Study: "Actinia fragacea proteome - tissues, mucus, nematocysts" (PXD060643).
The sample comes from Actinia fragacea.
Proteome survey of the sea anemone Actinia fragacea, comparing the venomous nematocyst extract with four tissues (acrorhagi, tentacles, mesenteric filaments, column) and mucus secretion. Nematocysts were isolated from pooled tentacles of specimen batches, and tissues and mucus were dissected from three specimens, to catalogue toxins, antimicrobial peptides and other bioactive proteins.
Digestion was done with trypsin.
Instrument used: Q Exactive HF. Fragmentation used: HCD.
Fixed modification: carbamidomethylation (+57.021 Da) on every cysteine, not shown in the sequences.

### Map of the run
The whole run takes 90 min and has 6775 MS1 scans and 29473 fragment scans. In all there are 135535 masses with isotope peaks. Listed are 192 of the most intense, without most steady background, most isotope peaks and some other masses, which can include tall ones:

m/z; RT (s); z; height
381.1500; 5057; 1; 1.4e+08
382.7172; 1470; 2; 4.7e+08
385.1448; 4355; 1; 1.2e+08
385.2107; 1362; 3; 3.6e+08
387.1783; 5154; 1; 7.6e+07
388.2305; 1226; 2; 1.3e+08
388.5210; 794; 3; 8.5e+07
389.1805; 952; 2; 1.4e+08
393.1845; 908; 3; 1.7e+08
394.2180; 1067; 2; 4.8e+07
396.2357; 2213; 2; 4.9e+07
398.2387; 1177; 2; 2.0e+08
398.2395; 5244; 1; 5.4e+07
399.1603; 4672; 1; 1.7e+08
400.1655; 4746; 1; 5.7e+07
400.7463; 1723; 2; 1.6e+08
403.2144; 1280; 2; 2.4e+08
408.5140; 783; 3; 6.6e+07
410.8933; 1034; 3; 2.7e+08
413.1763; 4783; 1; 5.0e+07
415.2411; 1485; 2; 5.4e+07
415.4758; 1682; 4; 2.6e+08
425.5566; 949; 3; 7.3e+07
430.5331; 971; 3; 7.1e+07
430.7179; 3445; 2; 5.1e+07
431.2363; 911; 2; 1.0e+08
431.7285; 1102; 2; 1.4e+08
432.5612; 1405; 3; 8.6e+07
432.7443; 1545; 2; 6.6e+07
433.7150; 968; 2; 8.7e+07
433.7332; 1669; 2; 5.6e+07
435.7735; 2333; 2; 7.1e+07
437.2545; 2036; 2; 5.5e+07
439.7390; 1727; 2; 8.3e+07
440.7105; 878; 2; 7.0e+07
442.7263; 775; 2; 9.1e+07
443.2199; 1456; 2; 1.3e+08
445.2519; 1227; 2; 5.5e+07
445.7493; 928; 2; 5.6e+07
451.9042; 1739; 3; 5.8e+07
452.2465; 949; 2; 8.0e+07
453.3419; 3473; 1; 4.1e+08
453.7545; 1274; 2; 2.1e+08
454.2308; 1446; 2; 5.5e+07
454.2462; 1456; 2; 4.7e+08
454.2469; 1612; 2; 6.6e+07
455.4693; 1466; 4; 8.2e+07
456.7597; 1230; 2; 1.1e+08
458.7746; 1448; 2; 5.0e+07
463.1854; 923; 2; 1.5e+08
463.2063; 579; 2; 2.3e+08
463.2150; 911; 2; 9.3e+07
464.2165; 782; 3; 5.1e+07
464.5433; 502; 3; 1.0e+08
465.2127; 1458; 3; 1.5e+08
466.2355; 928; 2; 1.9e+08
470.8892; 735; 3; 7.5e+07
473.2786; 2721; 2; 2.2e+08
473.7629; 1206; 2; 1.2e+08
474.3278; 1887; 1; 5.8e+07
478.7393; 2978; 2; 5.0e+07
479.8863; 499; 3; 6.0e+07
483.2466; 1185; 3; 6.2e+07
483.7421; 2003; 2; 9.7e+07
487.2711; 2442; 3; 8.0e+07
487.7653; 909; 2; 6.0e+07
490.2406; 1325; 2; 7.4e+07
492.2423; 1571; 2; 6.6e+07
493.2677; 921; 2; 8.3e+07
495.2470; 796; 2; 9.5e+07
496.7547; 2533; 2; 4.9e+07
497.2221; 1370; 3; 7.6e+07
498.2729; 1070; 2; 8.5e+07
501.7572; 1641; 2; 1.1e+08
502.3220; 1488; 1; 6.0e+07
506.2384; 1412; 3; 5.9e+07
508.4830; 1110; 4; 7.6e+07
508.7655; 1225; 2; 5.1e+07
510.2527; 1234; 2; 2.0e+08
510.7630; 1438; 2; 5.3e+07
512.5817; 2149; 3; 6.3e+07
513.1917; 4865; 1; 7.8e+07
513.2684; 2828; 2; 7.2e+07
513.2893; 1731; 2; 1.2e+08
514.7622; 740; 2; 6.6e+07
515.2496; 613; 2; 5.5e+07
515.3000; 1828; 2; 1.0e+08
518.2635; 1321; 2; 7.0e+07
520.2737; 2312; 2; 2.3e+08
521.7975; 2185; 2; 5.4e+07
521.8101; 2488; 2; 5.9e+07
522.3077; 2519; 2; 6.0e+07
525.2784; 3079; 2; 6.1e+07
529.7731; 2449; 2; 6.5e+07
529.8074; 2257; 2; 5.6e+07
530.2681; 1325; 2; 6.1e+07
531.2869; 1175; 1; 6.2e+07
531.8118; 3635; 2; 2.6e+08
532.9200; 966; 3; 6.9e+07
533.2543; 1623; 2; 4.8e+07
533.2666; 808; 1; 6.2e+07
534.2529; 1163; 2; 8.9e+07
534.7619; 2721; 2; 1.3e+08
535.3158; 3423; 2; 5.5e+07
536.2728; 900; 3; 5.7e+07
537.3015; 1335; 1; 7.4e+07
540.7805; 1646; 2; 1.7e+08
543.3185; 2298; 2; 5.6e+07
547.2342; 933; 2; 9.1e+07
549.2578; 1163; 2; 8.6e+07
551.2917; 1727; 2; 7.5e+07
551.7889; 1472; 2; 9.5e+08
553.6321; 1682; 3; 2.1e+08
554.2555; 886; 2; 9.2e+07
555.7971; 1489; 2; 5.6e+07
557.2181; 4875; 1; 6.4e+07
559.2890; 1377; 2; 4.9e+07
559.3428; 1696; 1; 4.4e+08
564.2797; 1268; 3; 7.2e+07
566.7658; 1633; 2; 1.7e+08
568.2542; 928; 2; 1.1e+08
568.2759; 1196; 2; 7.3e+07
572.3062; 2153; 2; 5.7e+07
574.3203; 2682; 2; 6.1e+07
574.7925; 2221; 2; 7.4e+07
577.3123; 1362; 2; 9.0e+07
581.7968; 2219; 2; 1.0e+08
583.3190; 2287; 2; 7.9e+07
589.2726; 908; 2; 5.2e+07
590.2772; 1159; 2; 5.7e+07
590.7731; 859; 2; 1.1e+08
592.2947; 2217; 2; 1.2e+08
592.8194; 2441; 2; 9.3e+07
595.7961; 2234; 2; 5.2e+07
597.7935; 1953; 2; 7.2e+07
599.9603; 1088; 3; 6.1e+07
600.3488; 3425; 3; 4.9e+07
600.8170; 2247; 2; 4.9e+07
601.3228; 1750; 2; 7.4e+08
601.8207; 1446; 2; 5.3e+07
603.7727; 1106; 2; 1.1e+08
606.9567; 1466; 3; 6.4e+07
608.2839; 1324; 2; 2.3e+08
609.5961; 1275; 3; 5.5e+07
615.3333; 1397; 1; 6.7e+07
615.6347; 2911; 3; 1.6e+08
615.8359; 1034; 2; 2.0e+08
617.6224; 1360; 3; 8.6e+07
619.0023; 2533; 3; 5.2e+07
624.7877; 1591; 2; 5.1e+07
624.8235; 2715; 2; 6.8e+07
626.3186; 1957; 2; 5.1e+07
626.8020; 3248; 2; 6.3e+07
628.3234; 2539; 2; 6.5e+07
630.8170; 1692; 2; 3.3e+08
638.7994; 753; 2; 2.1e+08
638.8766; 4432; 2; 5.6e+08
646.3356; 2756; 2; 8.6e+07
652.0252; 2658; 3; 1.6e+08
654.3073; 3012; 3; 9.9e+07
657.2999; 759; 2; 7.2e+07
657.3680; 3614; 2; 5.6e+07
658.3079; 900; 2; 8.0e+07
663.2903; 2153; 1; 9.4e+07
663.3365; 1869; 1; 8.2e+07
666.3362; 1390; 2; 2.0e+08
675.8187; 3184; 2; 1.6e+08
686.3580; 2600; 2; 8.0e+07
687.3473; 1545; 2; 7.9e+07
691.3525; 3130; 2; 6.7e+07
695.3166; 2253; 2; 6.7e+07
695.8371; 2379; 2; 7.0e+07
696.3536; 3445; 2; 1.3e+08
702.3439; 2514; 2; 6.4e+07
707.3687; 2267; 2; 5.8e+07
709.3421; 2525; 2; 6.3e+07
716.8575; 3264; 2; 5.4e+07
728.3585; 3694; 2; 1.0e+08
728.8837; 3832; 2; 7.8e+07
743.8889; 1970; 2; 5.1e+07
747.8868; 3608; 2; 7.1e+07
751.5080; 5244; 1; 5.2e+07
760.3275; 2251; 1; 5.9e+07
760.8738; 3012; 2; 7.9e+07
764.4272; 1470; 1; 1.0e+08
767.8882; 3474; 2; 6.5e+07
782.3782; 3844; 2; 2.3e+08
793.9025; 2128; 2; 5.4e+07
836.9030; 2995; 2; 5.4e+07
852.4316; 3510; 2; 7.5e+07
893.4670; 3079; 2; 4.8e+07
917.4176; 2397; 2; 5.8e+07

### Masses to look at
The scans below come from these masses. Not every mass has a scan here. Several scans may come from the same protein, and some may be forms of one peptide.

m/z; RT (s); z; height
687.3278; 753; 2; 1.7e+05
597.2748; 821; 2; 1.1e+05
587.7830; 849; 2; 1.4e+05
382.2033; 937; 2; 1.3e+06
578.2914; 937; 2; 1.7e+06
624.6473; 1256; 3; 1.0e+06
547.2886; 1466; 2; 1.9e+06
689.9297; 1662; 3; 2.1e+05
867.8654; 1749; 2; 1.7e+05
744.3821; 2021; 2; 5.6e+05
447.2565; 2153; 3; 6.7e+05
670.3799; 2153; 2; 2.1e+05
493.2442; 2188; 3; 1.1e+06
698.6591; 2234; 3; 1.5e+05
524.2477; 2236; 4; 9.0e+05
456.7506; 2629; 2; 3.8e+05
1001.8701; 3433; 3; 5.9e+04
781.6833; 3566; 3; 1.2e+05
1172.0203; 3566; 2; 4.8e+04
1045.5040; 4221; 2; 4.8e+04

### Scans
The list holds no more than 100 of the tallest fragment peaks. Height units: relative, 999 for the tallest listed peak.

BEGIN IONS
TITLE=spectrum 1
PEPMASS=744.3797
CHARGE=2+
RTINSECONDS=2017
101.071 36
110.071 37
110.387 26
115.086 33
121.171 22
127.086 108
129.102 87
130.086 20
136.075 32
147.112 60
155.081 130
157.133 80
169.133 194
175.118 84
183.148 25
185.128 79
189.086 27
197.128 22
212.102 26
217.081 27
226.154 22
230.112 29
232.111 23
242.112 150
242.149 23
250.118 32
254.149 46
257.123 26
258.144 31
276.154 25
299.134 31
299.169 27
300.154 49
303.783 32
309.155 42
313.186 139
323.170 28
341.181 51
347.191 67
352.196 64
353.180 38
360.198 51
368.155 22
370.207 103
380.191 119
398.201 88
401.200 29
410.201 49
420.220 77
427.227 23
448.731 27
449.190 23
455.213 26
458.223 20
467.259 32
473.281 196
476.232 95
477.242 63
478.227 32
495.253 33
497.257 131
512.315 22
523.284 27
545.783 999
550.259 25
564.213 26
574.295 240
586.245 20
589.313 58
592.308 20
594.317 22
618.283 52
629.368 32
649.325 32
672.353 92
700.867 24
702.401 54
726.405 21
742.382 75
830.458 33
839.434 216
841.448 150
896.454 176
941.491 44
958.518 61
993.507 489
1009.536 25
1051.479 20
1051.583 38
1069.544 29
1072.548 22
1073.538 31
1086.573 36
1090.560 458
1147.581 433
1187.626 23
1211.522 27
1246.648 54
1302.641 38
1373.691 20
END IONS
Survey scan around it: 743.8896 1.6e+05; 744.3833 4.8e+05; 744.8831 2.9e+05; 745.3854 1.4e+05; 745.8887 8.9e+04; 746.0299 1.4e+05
Shortlist: no confident match

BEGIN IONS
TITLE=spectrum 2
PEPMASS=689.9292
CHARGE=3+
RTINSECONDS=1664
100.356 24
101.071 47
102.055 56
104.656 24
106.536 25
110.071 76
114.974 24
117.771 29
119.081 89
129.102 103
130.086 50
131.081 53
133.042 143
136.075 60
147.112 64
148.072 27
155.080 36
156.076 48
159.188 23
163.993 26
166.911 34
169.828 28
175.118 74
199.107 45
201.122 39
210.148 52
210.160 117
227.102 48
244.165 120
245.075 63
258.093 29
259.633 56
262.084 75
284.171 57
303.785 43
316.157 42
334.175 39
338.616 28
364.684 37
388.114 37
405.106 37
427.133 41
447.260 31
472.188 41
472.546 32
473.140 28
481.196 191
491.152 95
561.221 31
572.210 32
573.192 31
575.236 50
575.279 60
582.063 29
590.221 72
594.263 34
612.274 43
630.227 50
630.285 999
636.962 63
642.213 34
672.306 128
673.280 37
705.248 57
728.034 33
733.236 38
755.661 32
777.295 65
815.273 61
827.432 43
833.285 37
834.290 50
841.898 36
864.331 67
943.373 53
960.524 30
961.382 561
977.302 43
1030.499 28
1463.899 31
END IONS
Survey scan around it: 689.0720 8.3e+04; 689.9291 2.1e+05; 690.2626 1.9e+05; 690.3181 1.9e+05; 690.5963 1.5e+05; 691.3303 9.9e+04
Shortlist:
1. TCNDVDECIPSSDCMHK 0.99
Labelled peaks: 102.055: immonium E, 110.071: immonium H, 129.102: y1-H2O+, 130.086: y1-NH3+, 133.042: immonium C(cam), 147.112: y1+, 262.084: b2+, 284.171: y2+, 405.106: int(DEC), 472.188: y8-H2O++, 473.140: b4-H2O+, 481.196: y8++, 491.152: b4+, 572.210: b5-H2O+, 573.192: b5-NH3+, 575.236: y4+, 590.221: b5+, 705.248: b6+, 777.295: y6+, 834.290: b7+, 864.331: y7+, 943.373: y8-H2O+, 961.382: y8+

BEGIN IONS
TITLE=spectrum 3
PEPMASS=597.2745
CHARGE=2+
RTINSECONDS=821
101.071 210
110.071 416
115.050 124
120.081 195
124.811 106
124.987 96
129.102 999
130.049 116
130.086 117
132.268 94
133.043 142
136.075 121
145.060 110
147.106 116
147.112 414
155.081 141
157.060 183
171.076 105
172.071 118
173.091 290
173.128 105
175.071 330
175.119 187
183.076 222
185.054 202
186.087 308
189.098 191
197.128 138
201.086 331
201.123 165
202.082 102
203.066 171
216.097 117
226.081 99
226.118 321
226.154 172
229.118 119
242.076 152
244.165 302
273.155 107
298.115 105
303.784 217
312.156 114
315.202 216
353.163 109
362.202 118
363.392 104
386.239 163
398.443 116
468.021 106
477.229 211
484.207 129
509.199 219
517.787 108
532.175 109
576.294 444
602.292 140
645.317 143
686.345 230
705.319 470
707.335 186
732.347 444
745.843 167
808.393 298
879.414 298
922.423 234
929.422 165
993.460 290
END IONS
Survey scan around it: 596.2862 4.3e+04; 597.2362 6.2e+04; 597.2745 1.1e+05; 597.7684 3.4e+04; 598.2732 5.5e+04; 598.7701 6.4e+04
Shortlist:
1. EAANTMVDSQK 0.99
Labelled peaks: 101.071: immonium Q, 129.102: y1-H2O+, 130.086: y1-NH3+, 147.112: y1+, 173.091: a2+, 183.076: b2-H2O+, 201.086: b2+, 362.202: y3+, 477.229: y4+, 576.294: y5+, 707.335: y6+, 808.393: y7+, 922.423: y8+, 993.460: y9+

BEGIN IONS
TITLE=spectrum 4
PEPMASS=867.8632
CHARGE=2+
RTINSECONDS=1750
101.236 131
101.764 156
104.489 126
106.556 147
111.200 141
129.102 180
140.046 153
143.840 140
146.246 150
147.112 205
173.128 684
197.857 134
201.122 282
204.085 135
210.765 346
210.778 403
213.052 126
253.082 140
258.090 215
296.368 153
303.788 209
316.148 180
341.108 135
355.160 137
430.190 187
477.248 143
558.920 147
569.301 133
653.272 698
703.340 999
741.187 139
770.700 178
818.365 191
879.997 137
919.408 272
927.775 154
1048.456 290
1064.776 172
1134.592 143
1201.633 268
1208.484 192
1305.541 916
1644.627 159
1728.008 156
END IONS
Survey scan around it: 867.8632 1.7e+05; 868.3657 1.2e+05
Shortlist:
1. TVDNPCETDPEQAMK 0.99
Labelled peaks: 129.102: y1-H2O+, 147.112: y1+, 173.128: a2+, 201.122: b2+, 258.090: int(PC), 316.148: b3+, 355.160: int(PEQ), 430.190: b4+, 477.248: y4+, 653.272: y11++, 703.340: y6+, 818.365: y7+, 919.408: y8+, 1048.456: y9+, 1208.484: y10+, 1305.541: y11+

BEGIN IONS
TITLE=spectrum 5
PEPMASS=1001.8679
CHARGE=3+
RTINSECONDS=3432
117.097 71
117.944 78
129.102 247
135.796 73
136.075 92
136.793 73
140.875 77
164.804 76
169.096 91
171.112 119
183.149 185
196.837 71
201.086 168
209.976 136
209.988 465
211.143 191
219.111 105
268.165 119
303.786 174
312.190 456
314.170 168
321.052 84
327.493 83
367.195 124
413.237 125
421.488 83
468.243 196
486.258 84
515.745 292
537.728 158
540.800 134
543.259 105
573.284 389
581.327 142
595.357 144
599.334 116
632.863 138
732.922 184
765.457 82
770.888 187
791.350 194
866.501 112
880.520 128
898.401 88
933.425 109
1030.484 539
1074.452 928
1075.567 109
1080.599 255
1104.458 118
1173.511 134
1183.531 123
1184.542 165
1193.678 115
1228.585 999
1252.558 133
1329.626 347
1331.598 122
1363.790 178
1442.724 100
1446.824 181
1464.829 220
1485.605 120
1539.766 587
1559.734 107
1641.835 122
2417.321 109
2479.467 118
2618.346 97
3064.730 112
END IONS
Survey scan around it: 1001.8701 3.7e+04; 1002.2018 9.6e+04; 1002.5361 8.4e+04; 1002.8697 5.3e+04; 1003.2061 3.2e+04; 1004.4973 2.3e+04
Shortlist:
1. EALATLKPQAGIAVTPITPTPAASMPAEEK 0.99
Labelled peaks: 129.102: y1-H2O+, 169.096: int(PA), 171.112: int(GI), 183.149: int(PI-CO), 201.086: b2+, 211.143: int(PI), 312.190: int(TPI), 314.170: b3+, 367.195: b4-H2O+, 413.237: int(TPIT), 468.243: b5-H2O+, 486.258: b5+, 515.745: y10++, 540.800: b11++, 573.284: y5+, 581.327: b6-H2O+, 599.334: b6+, 632.863: b13++, 732.922: b15++, 791.350: y7+, 933.425: y9+, 1030.484: y10+, 1080.599: b11+, 1193.678: b12+, 1228.585: y12+, 1329.626: y13+, 1363.790: b14+, 1442.724: y14+, 1446.824: b15-H2O+, 1464.829: b15+, 1539.766: y15+

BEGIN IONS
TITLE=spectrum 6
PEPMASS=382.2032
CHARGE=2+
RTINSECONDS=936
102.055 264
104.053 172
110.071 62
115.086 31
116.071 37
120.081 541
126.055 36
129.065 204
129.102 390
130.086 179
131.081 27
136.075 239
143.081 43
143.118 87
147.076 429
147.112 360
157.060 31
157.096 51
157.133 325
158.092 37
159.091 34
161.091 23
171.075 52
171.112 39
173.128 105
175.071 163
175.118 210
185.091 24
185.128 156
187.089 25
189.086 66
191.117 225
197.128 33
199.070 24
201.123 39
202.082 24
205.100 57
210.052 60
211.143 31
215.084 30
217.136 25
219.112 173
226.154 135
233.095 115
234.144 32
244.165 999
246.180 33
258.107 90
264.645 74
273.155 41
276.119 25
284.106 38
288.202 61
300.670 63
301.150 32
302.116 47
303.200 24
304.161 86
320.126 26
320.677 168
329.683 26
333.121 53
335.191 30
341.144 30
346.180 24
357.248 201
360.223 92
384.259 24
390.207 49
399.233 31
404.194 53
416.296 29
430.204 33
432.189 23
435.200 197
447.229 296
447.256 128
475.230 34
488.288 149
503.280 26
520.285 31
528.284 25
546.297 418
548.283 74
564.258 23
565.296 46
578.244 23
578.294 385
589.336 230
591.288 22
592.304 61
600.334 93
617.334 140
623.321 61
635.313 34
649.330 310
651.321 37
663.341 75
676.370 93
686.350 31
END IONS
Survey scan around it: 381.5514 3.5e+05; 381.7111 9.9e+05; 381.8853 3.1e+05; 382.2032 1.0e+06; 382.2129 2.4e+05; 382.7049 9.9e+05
Shortlist:
1. SSTMLPK 0.99
Labelled peaks: 104.053: immonium M, 129.102: y1-H2O+, 130.086: y1-NH3+, 147.076: a2+, 147.112: y1+, 157.060: b2-H2O+, 175.071: b2+, 226.154: y2-H2O+, 244.165: y2+, 258.107: b3-H2O+, 276.119: b3+, 302.116: int(STM-H2O), 320.126: int(STM), 329.683: y6-H2O++, 346.180: int(TML), 357.248: y3+, 488.288: y4+, 589.336: y5+, 676.370: y6+

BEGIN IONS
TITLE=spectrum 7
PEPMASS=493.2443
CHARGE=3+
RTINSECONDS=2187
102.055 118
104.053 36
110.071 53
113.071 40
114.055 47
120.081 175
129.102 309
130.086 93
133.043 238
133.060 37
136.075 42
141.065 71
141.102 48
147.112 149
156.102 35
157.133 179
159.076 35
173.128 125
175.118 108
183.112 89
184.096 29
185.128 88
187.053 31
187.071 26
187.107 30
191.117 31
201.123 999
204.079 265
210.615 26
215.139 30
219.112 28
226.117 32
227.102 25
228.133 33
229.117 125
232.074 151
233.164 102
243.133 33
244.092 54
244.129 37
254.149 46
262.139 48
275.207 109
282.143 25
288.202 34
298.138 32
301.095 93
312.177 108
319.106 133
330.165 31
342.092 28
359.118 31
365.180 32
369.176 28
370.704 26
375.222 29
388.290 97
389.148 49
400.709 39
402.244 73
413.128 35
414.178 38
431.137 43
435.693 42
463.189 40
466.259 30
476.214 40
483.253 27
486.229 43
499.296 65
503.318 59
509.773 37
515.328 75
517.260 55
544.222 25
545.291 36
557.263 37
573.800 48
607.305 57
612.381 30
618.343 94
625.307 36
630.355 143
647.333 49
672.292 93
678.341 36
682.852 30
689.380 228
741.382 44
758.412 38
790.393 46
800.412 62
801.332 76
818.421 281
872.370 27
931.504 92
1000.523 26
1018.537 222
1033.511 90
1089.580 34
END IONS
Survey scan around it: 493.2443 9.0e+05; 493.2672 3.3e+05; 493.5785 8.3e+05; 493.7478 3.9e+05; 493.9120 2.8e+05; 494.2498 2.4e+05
Shortlist: no peptide assigned

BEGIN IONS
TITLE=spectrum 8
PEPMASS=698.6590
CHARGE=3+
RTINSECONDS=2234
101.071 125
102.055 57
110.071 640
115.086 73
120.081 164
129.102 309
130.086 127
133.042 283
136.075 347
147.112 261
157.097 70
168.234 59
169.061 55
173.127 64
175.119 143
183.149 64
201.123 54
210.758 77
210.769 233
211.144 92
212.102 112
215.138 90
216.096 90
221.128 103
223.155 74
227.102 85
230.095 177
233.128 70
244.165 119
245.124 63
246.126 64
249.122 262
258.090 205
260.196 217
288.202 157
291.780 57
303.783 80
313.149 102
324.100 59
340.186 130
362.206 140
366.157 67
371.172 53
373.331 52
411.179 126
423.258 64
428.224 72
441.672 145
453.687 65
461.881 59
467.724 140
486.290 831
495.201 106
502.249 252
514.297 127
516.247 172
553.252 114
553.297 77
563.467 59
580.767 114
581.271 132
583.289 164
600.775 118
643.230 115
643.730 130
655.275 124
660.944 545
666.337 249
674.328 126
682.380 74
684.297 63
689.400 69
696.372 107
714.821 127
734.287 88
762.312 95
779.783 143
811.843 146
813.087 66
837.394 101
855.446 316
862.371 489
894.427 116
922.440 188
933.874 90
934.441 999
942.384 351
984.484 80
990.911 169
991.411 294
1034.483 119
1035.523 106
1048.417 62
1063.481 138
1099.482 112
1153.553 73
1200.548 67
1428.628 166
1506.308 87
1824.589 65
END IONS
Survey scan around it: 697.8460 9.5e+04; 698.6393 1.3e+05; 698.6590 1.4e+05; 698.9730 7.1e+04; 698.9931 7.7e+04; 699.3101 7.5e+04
Shortlist:
1. VGVCHIPMHEPYCPELR 0.99
Labelled peaks: 102.055: immonium E, 110.071: immonium H, 129.102: a2+, 133.042: immonium C(cam), 136.075: immonium Y, 157.097: b2+, 175.119: y1+, 288.202: y2+, 340.186: int(PEL), 366.157: int(PMH), 411.179: int(CHI), 467.724: y7++, 495.201: int(PMHE), 514.297: y4+, 516.247: b9++, 553.252: b5+, 580.767: b10++, 581.271: b10++ iso1, 600.775: y9++, 666.337: b6+, 674.328: y5+, 714.821: y11++, 837.394: y6+, 894.427: b8+, 934.441: y7+, 1063.481: y8+, 1200.548: y9+, 1428.628: y11+

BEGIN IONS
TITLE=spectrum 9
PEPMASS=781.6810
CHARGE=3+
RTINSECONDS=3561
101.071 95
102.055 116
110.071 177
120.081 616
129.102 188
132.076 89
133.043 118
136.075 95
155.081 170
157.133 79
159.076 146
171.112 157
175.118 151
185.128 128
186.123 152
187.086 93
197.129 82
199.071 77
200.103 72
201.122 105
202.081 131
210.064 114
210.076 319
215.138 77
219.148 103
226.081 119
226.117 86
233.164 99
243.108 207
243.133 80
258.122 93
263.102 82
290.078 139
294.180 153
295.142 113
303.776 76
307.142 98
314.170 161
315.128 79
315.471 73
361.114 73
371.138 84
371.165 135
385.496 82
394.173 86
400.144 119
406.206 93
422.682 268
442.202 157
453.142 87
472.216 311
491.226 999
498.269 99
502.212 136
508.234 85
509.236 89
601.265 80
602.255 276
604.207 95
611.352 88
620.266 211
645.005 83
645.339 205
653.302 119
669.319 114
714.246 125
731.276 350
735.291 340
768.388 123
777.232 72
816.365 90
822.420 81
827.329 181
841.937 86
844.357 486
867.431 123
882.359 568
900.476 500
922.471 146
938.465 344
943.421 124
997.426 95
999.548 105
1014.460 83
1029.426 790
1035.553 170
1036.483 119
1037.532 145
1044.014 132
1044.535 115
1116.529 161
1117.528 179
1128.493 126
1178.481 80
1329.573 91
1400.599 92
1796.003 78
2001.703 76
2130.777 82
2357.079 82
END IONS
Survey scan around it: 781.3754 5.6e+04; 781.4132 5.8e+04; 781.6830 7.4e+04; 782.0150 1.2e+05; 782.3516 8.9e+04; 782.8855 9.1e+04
Shortlist:
1. NQQACEIVASNVFFDEPSCK 0.99
Labelled peaks: 101.071: immonium Q, 102.055: immonium E, 120.081: immonium F, 129.102: y1-H2O+, 133.043: immonium C(cam), 226.081: b2-NH3+, 243.108: b2+, 307.142: y2+, 361.114: int(ACE), 371.165: b3+, 394.173: y3+, 442.202: b4+, 491.226: y4+, 509.236: int(VFFD), 602.255: y5-H2O+, 620.266: y5+, 714.246: b6-NH3+, 731.276: b6+, 735.291: y6+, 816.365: a7+, 827.329: b7-NH3+, 844.357: b7+, 882.359: y7+, 943.421: b8+, 997.426: b9-NH3+, 1014.460: b9+, 1029.426: y8+, 1128.493: y9+, 1329.573: y11+, 1400.599: y12+

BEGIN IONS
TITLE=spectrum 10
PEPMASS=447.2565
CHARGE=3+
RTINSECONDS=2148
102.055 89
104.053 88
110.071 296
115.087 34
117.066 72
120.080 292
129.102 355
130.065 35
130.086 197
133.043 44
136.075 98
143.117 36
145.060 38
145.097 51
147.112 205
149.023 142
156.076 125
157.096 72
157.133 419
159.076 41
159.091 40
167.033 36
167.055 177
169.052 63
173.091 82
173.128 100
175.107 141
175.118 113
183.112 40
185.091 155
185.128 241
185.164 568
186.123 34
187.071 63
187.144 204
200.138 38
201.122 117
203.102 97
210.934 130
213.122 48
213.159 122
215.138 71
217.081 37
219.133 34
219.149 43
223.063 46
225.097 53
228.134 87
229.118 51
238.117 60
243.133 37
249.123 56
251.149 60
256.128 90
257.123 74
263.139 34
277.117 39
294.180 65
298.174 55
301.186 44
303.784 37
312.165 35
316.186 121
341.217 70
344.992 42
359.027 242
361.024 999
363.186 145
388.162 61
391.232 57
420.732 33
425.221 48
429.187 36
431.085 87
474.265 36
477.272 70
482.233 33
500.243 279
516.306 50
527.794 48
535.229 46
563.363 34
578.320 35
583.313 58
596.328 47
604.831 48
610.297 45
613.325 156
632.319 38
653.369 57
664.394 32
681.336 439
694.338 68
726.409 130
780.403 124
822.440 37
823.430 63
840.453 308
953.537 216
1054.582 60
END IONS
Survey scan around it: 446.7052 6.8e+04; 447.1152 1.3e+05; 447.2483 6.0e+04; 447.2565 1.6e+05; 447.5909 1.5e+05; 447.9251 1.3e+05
Shortlist:
1. LATTLNLLHSEK 0.99
Labelled peaks: 102.055: immonium E, 110.071: immonium H, 129.102: y1-H2O+, 130.086: y1-NH3+, 147.112: y1+, 157.133: a2+, 173.091: y3-H2O++, 185.128: b2+, 298.174: int(TTL-H2O), 316.186: int(TTL), 341.217: int(LNL), 363.186: y3+, 420.732: y7++, 477.272: y8++, 482.233: y4-H2O+, 500.243: y4+, 527.794: y9++, 578.320: y10++, 604.831: y11-H2O++, 613.325: y5+, 726.409: y6+, 822.440: y7-H2O+, 823.430: y7-NH3+, 840.453: y7+, 953.537: y8+, 1054.582: y9+

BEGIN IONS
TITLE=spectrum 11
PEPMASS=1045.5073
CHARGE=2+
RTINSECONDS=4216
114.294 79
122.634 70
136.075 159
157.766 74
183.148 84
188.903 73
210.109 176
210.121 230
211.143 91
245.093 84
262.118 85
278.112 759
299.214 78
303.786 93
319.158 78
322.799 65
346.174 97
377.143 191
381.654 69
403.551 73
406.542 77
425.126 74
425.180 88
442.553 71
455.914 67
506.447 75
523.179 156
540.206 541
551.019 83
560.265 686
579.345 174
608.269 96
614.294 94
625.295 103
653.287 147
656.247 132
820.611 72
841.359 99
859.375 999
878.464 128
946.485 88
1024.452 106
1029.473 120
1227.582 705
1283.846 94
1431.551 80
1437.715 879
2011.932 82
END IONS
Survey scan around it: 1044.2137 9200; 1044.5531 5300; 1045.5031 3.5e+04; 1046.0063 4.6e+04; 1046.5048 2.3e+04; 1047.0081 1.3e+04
Shortlist:
1. YNFDIPLPTGLP[+15.9949]GEP[+15.9949]GADGK 0.40
Labelled peaks: 136.075: immonium Y, 183.148: int(IP-CO), 211.143: int(IP), 262.118: int(NF), 278.112: b2+, 319.158: y3+, 377.143: int(NFD), 425.180: b3+, 523.179: b4-NH3+, 540.206: b4+, 560.265: y6+, 579.345: int(PLPTGL), 614.294: y13++, 625.295: a5+, 653.287: b5+, 841.359: y9-H2O+, 859.375: y9+, 1029.473: y11+, 1227.582: y13+, 1437.715: y15+

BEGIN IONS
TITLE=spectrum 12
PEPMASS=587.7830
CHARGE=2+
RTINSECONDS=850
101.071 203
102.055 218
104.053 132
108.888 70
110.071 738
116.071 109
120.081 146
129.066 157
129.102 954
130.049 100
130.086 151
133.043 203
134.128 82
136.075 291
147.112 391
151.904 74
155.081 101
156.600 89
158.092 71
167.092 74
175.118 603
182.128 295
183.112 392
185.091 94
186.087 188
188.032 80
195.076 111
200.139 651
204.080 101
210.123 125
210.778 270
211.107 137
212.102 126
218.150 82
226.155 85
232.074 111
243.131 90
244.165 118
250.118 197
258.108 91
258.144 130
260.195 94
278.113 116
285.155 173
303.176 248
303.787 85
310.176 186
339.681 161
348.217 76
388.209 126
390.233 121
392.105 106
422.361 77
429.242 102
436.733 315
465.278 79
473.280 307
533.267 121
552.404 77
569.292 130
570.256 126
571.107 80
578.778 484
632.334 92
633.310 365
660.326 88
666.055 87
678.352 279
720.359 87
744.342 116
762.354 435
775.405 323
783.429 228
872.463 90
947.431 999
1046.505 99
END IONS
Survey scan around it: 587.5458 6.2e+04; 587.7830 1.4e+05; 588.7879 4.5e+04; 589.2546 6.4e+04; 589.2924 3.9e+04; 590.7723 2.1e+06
Shortlist:
1. QVGQECGIQR 0.99
Labelled peaks: 101.071: a1+, 102.055: immonium E, 133.043: immonium C(cam), 158.092: y1-NH3+, 175.118: y1+, 200.139: a2+, 210.123: b2-H2O+, 211.107: b2-NH3+, 285.155: b3+, 303.176: y2+, 473.280: y4+, 578.778: precursor-H2O++, 633.310: y5+, 744.342: y6-H2O+, 762.354: y6+, 947.431: y8+, 1046.505: y9+

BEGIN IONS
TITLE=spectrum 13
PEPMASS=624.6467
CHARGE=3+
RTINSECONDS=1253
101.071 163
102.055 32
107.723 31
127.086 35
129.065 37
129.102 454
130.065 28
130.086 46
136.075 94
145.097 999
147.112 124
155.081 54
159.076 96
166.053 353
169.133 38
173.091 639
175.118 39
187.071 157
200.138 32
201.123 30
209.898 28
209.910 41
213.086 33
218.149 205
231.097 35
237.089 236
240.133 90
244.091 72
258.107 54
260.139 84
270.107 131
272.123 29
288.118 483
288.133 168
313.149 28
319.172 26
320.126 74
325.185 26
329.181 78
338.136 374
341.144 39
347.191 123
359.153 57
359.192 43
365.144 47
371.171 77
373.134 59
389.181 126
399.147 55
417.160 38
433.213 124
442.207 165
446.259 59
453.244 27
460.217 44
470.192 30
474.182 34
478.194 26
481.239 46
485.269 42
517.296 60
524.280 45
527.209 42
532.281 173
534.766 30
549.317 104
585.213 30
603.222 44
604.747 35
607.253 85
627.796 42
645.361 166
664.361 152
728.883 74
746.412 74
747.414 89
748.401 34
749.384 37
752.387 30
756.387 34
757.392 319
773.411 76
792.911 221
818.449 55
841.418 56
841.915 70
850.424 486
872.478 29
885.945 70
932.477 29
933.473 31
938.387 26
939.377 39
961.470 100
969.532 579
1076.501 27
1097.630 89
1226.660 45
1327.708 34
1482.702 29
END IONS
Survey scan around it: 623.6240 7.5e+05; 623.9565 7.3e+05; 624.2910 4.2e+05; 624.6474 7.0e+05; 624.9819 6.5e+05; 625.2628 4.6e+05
Shortlist:
1. TADAGETEKPVQQAVEAK 0.99
Labelled peaks: 101.071: immonium Q, 102.055: immonium E, 129.065: int(AG), 129.102: y1-H2O+, 130.086: y1-NH3+, 145.097: a2+, 147.112: y1+, 155.081: b2-H2O+, 159.076: int(AD-CO), 173.091: b2+, 187.071: int(AD), 200.138: y2-H2O+, 201.123: y2-NH3+, 213.086: int(ET-H2O), 218.149: y2+, 231.097: int(ET), 244.091: int(DAG), 258.107: int(ADA), 270.107: b3-H2O+, 288.118: b3+, 325.185: int(PVQ), 329.181: y3-H2O+, 341.144: b4-H2O+, 347.191: y3+, 359.153: b4+, 359.192: int(TEK), 373.134: int(DAGE), 417.160: int(GETE), 446.259: y4+, 453.244: int(PVQQ), 485.269: y9++, 517.296: y5+, 524.280: int(PVQQA), 527.209: b6-H2O+, 549.317: y10++, 664.361: y12++, 728.883: y13++, 756.387: y7-NH3+, 757.392: y14++, 773.411: y7+, 792.911: y15++, 841.418: y16-H2O++, 841.915: y16-NH3++, 850.424: y16++, 872.478: y8+, 885.945: y17++, 969.532: y9+, 1097.630: y10+, 1226.660: y11+, 1327.708: y12+

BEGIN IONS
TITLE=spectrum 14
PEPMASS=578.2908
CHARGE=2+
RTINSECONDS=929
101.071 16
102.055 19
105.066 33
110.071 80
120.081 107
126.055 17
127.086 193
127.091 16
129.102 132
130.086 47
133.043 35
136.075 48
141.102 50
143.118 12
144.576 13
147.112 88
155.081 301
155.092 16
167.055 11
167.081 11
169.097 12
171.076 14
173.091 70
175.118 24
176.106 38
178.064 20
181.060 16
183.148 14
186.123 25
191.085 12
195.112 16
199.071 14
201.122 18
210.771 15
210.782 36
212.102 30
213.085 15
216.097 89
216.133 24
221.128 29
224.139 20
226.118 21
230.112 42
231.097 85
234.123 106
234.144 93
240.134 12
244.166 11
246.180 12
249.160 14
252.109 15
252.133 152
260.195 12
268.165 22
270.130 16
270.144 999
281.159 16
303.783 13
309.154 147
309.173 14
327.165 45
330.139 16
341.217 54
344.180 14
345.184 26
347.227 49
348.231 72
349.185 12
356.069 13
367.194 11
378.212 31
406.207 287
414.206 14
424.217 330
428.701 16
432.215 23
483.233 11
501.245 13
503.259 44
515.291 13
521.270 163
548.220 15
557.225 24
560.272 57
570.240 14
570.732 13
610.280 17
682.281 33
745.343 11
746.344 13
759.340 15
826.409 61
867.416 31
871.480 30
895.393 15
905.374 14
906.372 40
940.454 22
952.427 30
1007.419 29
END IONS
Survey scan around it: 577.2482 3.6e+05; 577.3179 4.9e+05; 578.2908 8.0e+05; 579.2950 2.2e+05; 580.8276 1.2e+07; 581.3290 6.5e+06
Shortlist:
1. GPPGPPGPMGYK at M+1 0.85
Labelled peaks: 127.086: a2+, 129.102: y1-H2O+, 130.086: y1-NH3+, 136.075: immonium Y, 147.112: y1+, 155.081: b2+, 224.139: a3+, 234.123: b3-H2O+, 252.133: b3+, 281.159: a4+, 309.154: b4+, 349.185: y3-H2O+, 367.194: y3+, 378.212: a5+, 406.207: b5+, 503.259: b6+

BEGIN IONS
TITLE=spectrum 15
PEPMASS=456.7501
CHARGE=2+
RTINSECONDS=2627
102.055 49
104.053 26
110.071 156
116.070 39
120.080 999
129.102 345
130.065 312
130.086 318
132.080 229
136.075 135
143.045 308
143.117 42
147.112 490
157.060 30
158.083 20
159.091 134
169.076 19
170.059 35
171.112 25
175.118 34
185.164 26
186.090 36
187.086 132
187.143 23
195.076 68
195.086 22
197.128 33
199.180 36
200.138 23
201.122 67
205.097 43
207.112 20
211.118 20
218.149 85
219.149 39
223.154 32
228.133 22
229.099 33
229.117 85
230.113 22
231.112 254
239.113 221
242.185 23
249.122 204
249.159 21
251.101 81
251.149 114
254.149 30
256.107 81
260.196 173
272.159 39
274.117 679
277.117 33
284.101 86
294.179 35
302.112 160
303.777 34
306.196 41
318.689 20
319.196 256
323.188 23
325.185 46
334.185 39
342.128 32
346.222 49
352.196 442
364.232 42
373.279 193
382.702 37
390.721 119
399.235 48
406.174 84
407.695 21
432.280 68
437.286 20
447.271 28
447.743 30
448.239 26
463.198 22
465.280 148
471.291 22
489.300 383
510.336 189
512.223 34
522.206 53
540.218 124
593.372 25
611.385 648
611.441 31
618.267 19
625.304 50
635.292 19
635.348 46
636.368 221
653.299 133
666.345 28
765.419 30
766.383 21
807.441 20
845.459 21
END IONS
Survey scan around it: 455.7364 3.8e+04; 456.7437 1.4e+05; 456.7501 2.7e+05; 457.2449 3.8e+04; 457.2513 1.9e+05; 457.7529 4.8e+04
Shortlist:
1. DWTHLLK 0.99
Labelled peaks: 110.071: immonium H, 129.102: y1-H2O+, 130.086: y1-NH3+, 147.112: y1+, 159.091: immonium W, 242.185: y2-H2O+, 260.196: y2+, 274.117: a2+, 284.101: b2-H2O+, 302.112: b2+, 306.196: y5++, 334.185: int(THL-H2O), 352.196: int(THL), 364.232: int(HLL), 373.279: y3+, 390.721: y6-NH3++, 399.235: y6++, 447.743: precursor-H2O++, 448.239: precursor-NH3++, 465.280: int(THLL), 510.336: y4+, 512.223: a4+, 522.206: b4-H2O+, 540.218: b4+, 593.372: y5-H2O+, 611.385: y5+, 625.304: a5+, 635.292: b5-H2O+, 653.299: b5+, 766.383: b6+

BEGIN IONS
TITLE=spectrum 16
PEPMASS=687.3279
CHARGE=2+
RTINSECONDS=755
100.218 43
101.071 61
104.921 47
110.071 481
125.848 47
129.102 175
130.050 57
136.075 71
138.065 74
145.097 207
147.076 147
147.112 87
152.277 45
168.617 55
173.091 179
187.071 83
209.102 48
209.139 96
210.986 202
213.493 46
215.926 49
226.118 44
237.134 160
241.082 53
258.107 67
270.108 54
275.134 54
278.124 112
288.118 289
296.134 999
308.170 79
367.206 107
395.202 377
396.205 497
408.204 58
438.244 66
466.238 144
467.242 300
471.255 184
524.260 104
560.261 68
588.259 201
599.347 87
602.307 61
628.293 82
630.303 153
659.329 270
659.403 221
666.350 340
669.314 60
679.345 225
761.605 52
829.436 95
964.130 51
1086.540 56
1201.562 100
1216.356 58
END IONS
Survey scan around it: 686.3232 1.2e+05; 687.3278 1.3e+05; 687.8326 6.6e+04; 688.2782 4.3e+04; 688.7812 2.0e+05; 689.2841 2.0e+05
Relative to scan 13, this peptide measures about 498.28 Da lighter. Recurring here: scan 13's b2+ and b3+. Moved by the same mass: scan 13's y7+ to 275.134 (y2+ here), y9+ to 471.255 (y4+ here), y10+ to 599.347 (y5+ here), y12+ to 829.436 (y7+ here).
Shortlist:
1. TADAGETEKPVQQ 0.99
Labelled peaks: 101.071: immonium Q, 130.050: y1-NH3+, 145.097: a2+, 147.076: y1+, 173.091: b2+, 258.107: y2-NH3+, 270.108: b3-H2O+, 275.134: y2+, 288.118: b3+, 471.255: y4+, 599.347: y5+, 628.293: y12-NH3++, 829.436: y7+, 1086.540: y10+, 1201.562: y11+

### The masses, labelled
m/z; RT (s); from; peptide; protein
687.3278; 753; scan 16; TADAGETEKPVQQ; Cell wall protein IFF6-like (A0A6P8IAK3)
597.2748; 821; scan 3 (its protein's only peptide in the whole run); EAANTMVDSQK; Transcobalamin-2-like (A0A6P8HXQ5) (rests on one peptide)
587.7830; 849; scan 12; QVGQECGIQR; Mucin-like protein (A0A6P8IQ32)
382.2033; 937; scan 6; SSTMLPK; S-methyl-5'-thioadenosine phosphorylase (A0A6P8I522)
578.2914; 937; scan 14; GPPGPPGPMGYK at M+1; Cell wall protein IFF6-like (A0A6P8IAK3)
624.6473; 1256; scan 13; TADAGETEKPVQQAVEAK; Cell wall protein IFF6-like (A0A6P8IAK3)
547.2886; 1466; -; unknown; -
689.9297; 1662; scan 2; TCNDVDECIPSSDCMHK; Mucin-like protein (A0A6P8IQ32)
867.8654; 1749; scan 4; TVDNPCETDPEQAMK; Cell wall protein IFF6-like (A0A6P8IAK3)
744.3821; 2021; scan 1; unknown; -
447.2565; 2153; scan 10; LATTLNLLHSEK; Eukaryotic translation initiation factor 3 subunit J (A0A6P8IIF1)
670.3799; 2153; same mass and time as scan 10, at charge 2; LATTLNLLHSEK; Eukaryotic translation initiation factor 3 subunit J (A0A6P8IIF1)
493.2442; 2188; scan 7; unknown; -
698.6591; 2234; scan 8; VGVCHIPMHEPYCPELR; S-methyl-5'-thioadenosine phosphorylase (A0A6P8I522)
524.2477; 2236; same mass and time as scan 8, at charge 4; VGVCHIPMHEPYCPELR; S-methyl-5'-thioadenosine phosphorylase (A0A6P8I522)
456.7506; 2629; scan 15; DWTHLLK; S-methyl-5'-thioadenosine phosphorylase (A0A6P8I522)
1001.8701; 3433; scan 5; EALATLKPQAGIAVTPITPTPAASMPAEEK; Pre-mRNA-processing factor 19 (A0A6P8JCD1)
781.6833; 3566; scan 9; NQQACEIVASNVFFDEPSCK; Cell wall protein IFF6-like (A0A6P8IAK3)
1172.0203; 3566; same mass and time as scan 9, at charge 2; NQQACEIVASNVFFDEPSCK; Cell wall protein IFF6-like (A0A6P8IAK3)
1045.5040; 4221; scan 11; YNFDIPLPTGLP[+15.9949]GEP[+15.9949]GADGK (only a guess); Collagen alpha-5(IV) chain-like (A0A6P8IPW2), if the peptide is right

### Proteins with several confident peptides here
- Scans 2 and 12: 2 peptides of Mucin-like protein (LOC116303581, A0A6P8IQ32, Actinia tenebrosa). These scans cover residues 608-617 and 1787-1803 of its 2259 residues.
- Scans 4, 9, 13, 14 and 16: 5 peptides of Cell wall protein IFF6-like (LOC116299667, A0A6P8IAK3, Actinia tenebrosa). These scans cover residues 420-437, 1073-1084, 1165-1179 and 1187-1206 of its 1271 residues.
- Scans 6, 8 and 15: 3 peptides of S-methyl-5'-thioadenosine phosphorylase (LOC116299159, A0A6P8I522, Actinia tenebrosa). These scans cover residues 129-145, 258-264 and 272-278 of its 279 residues.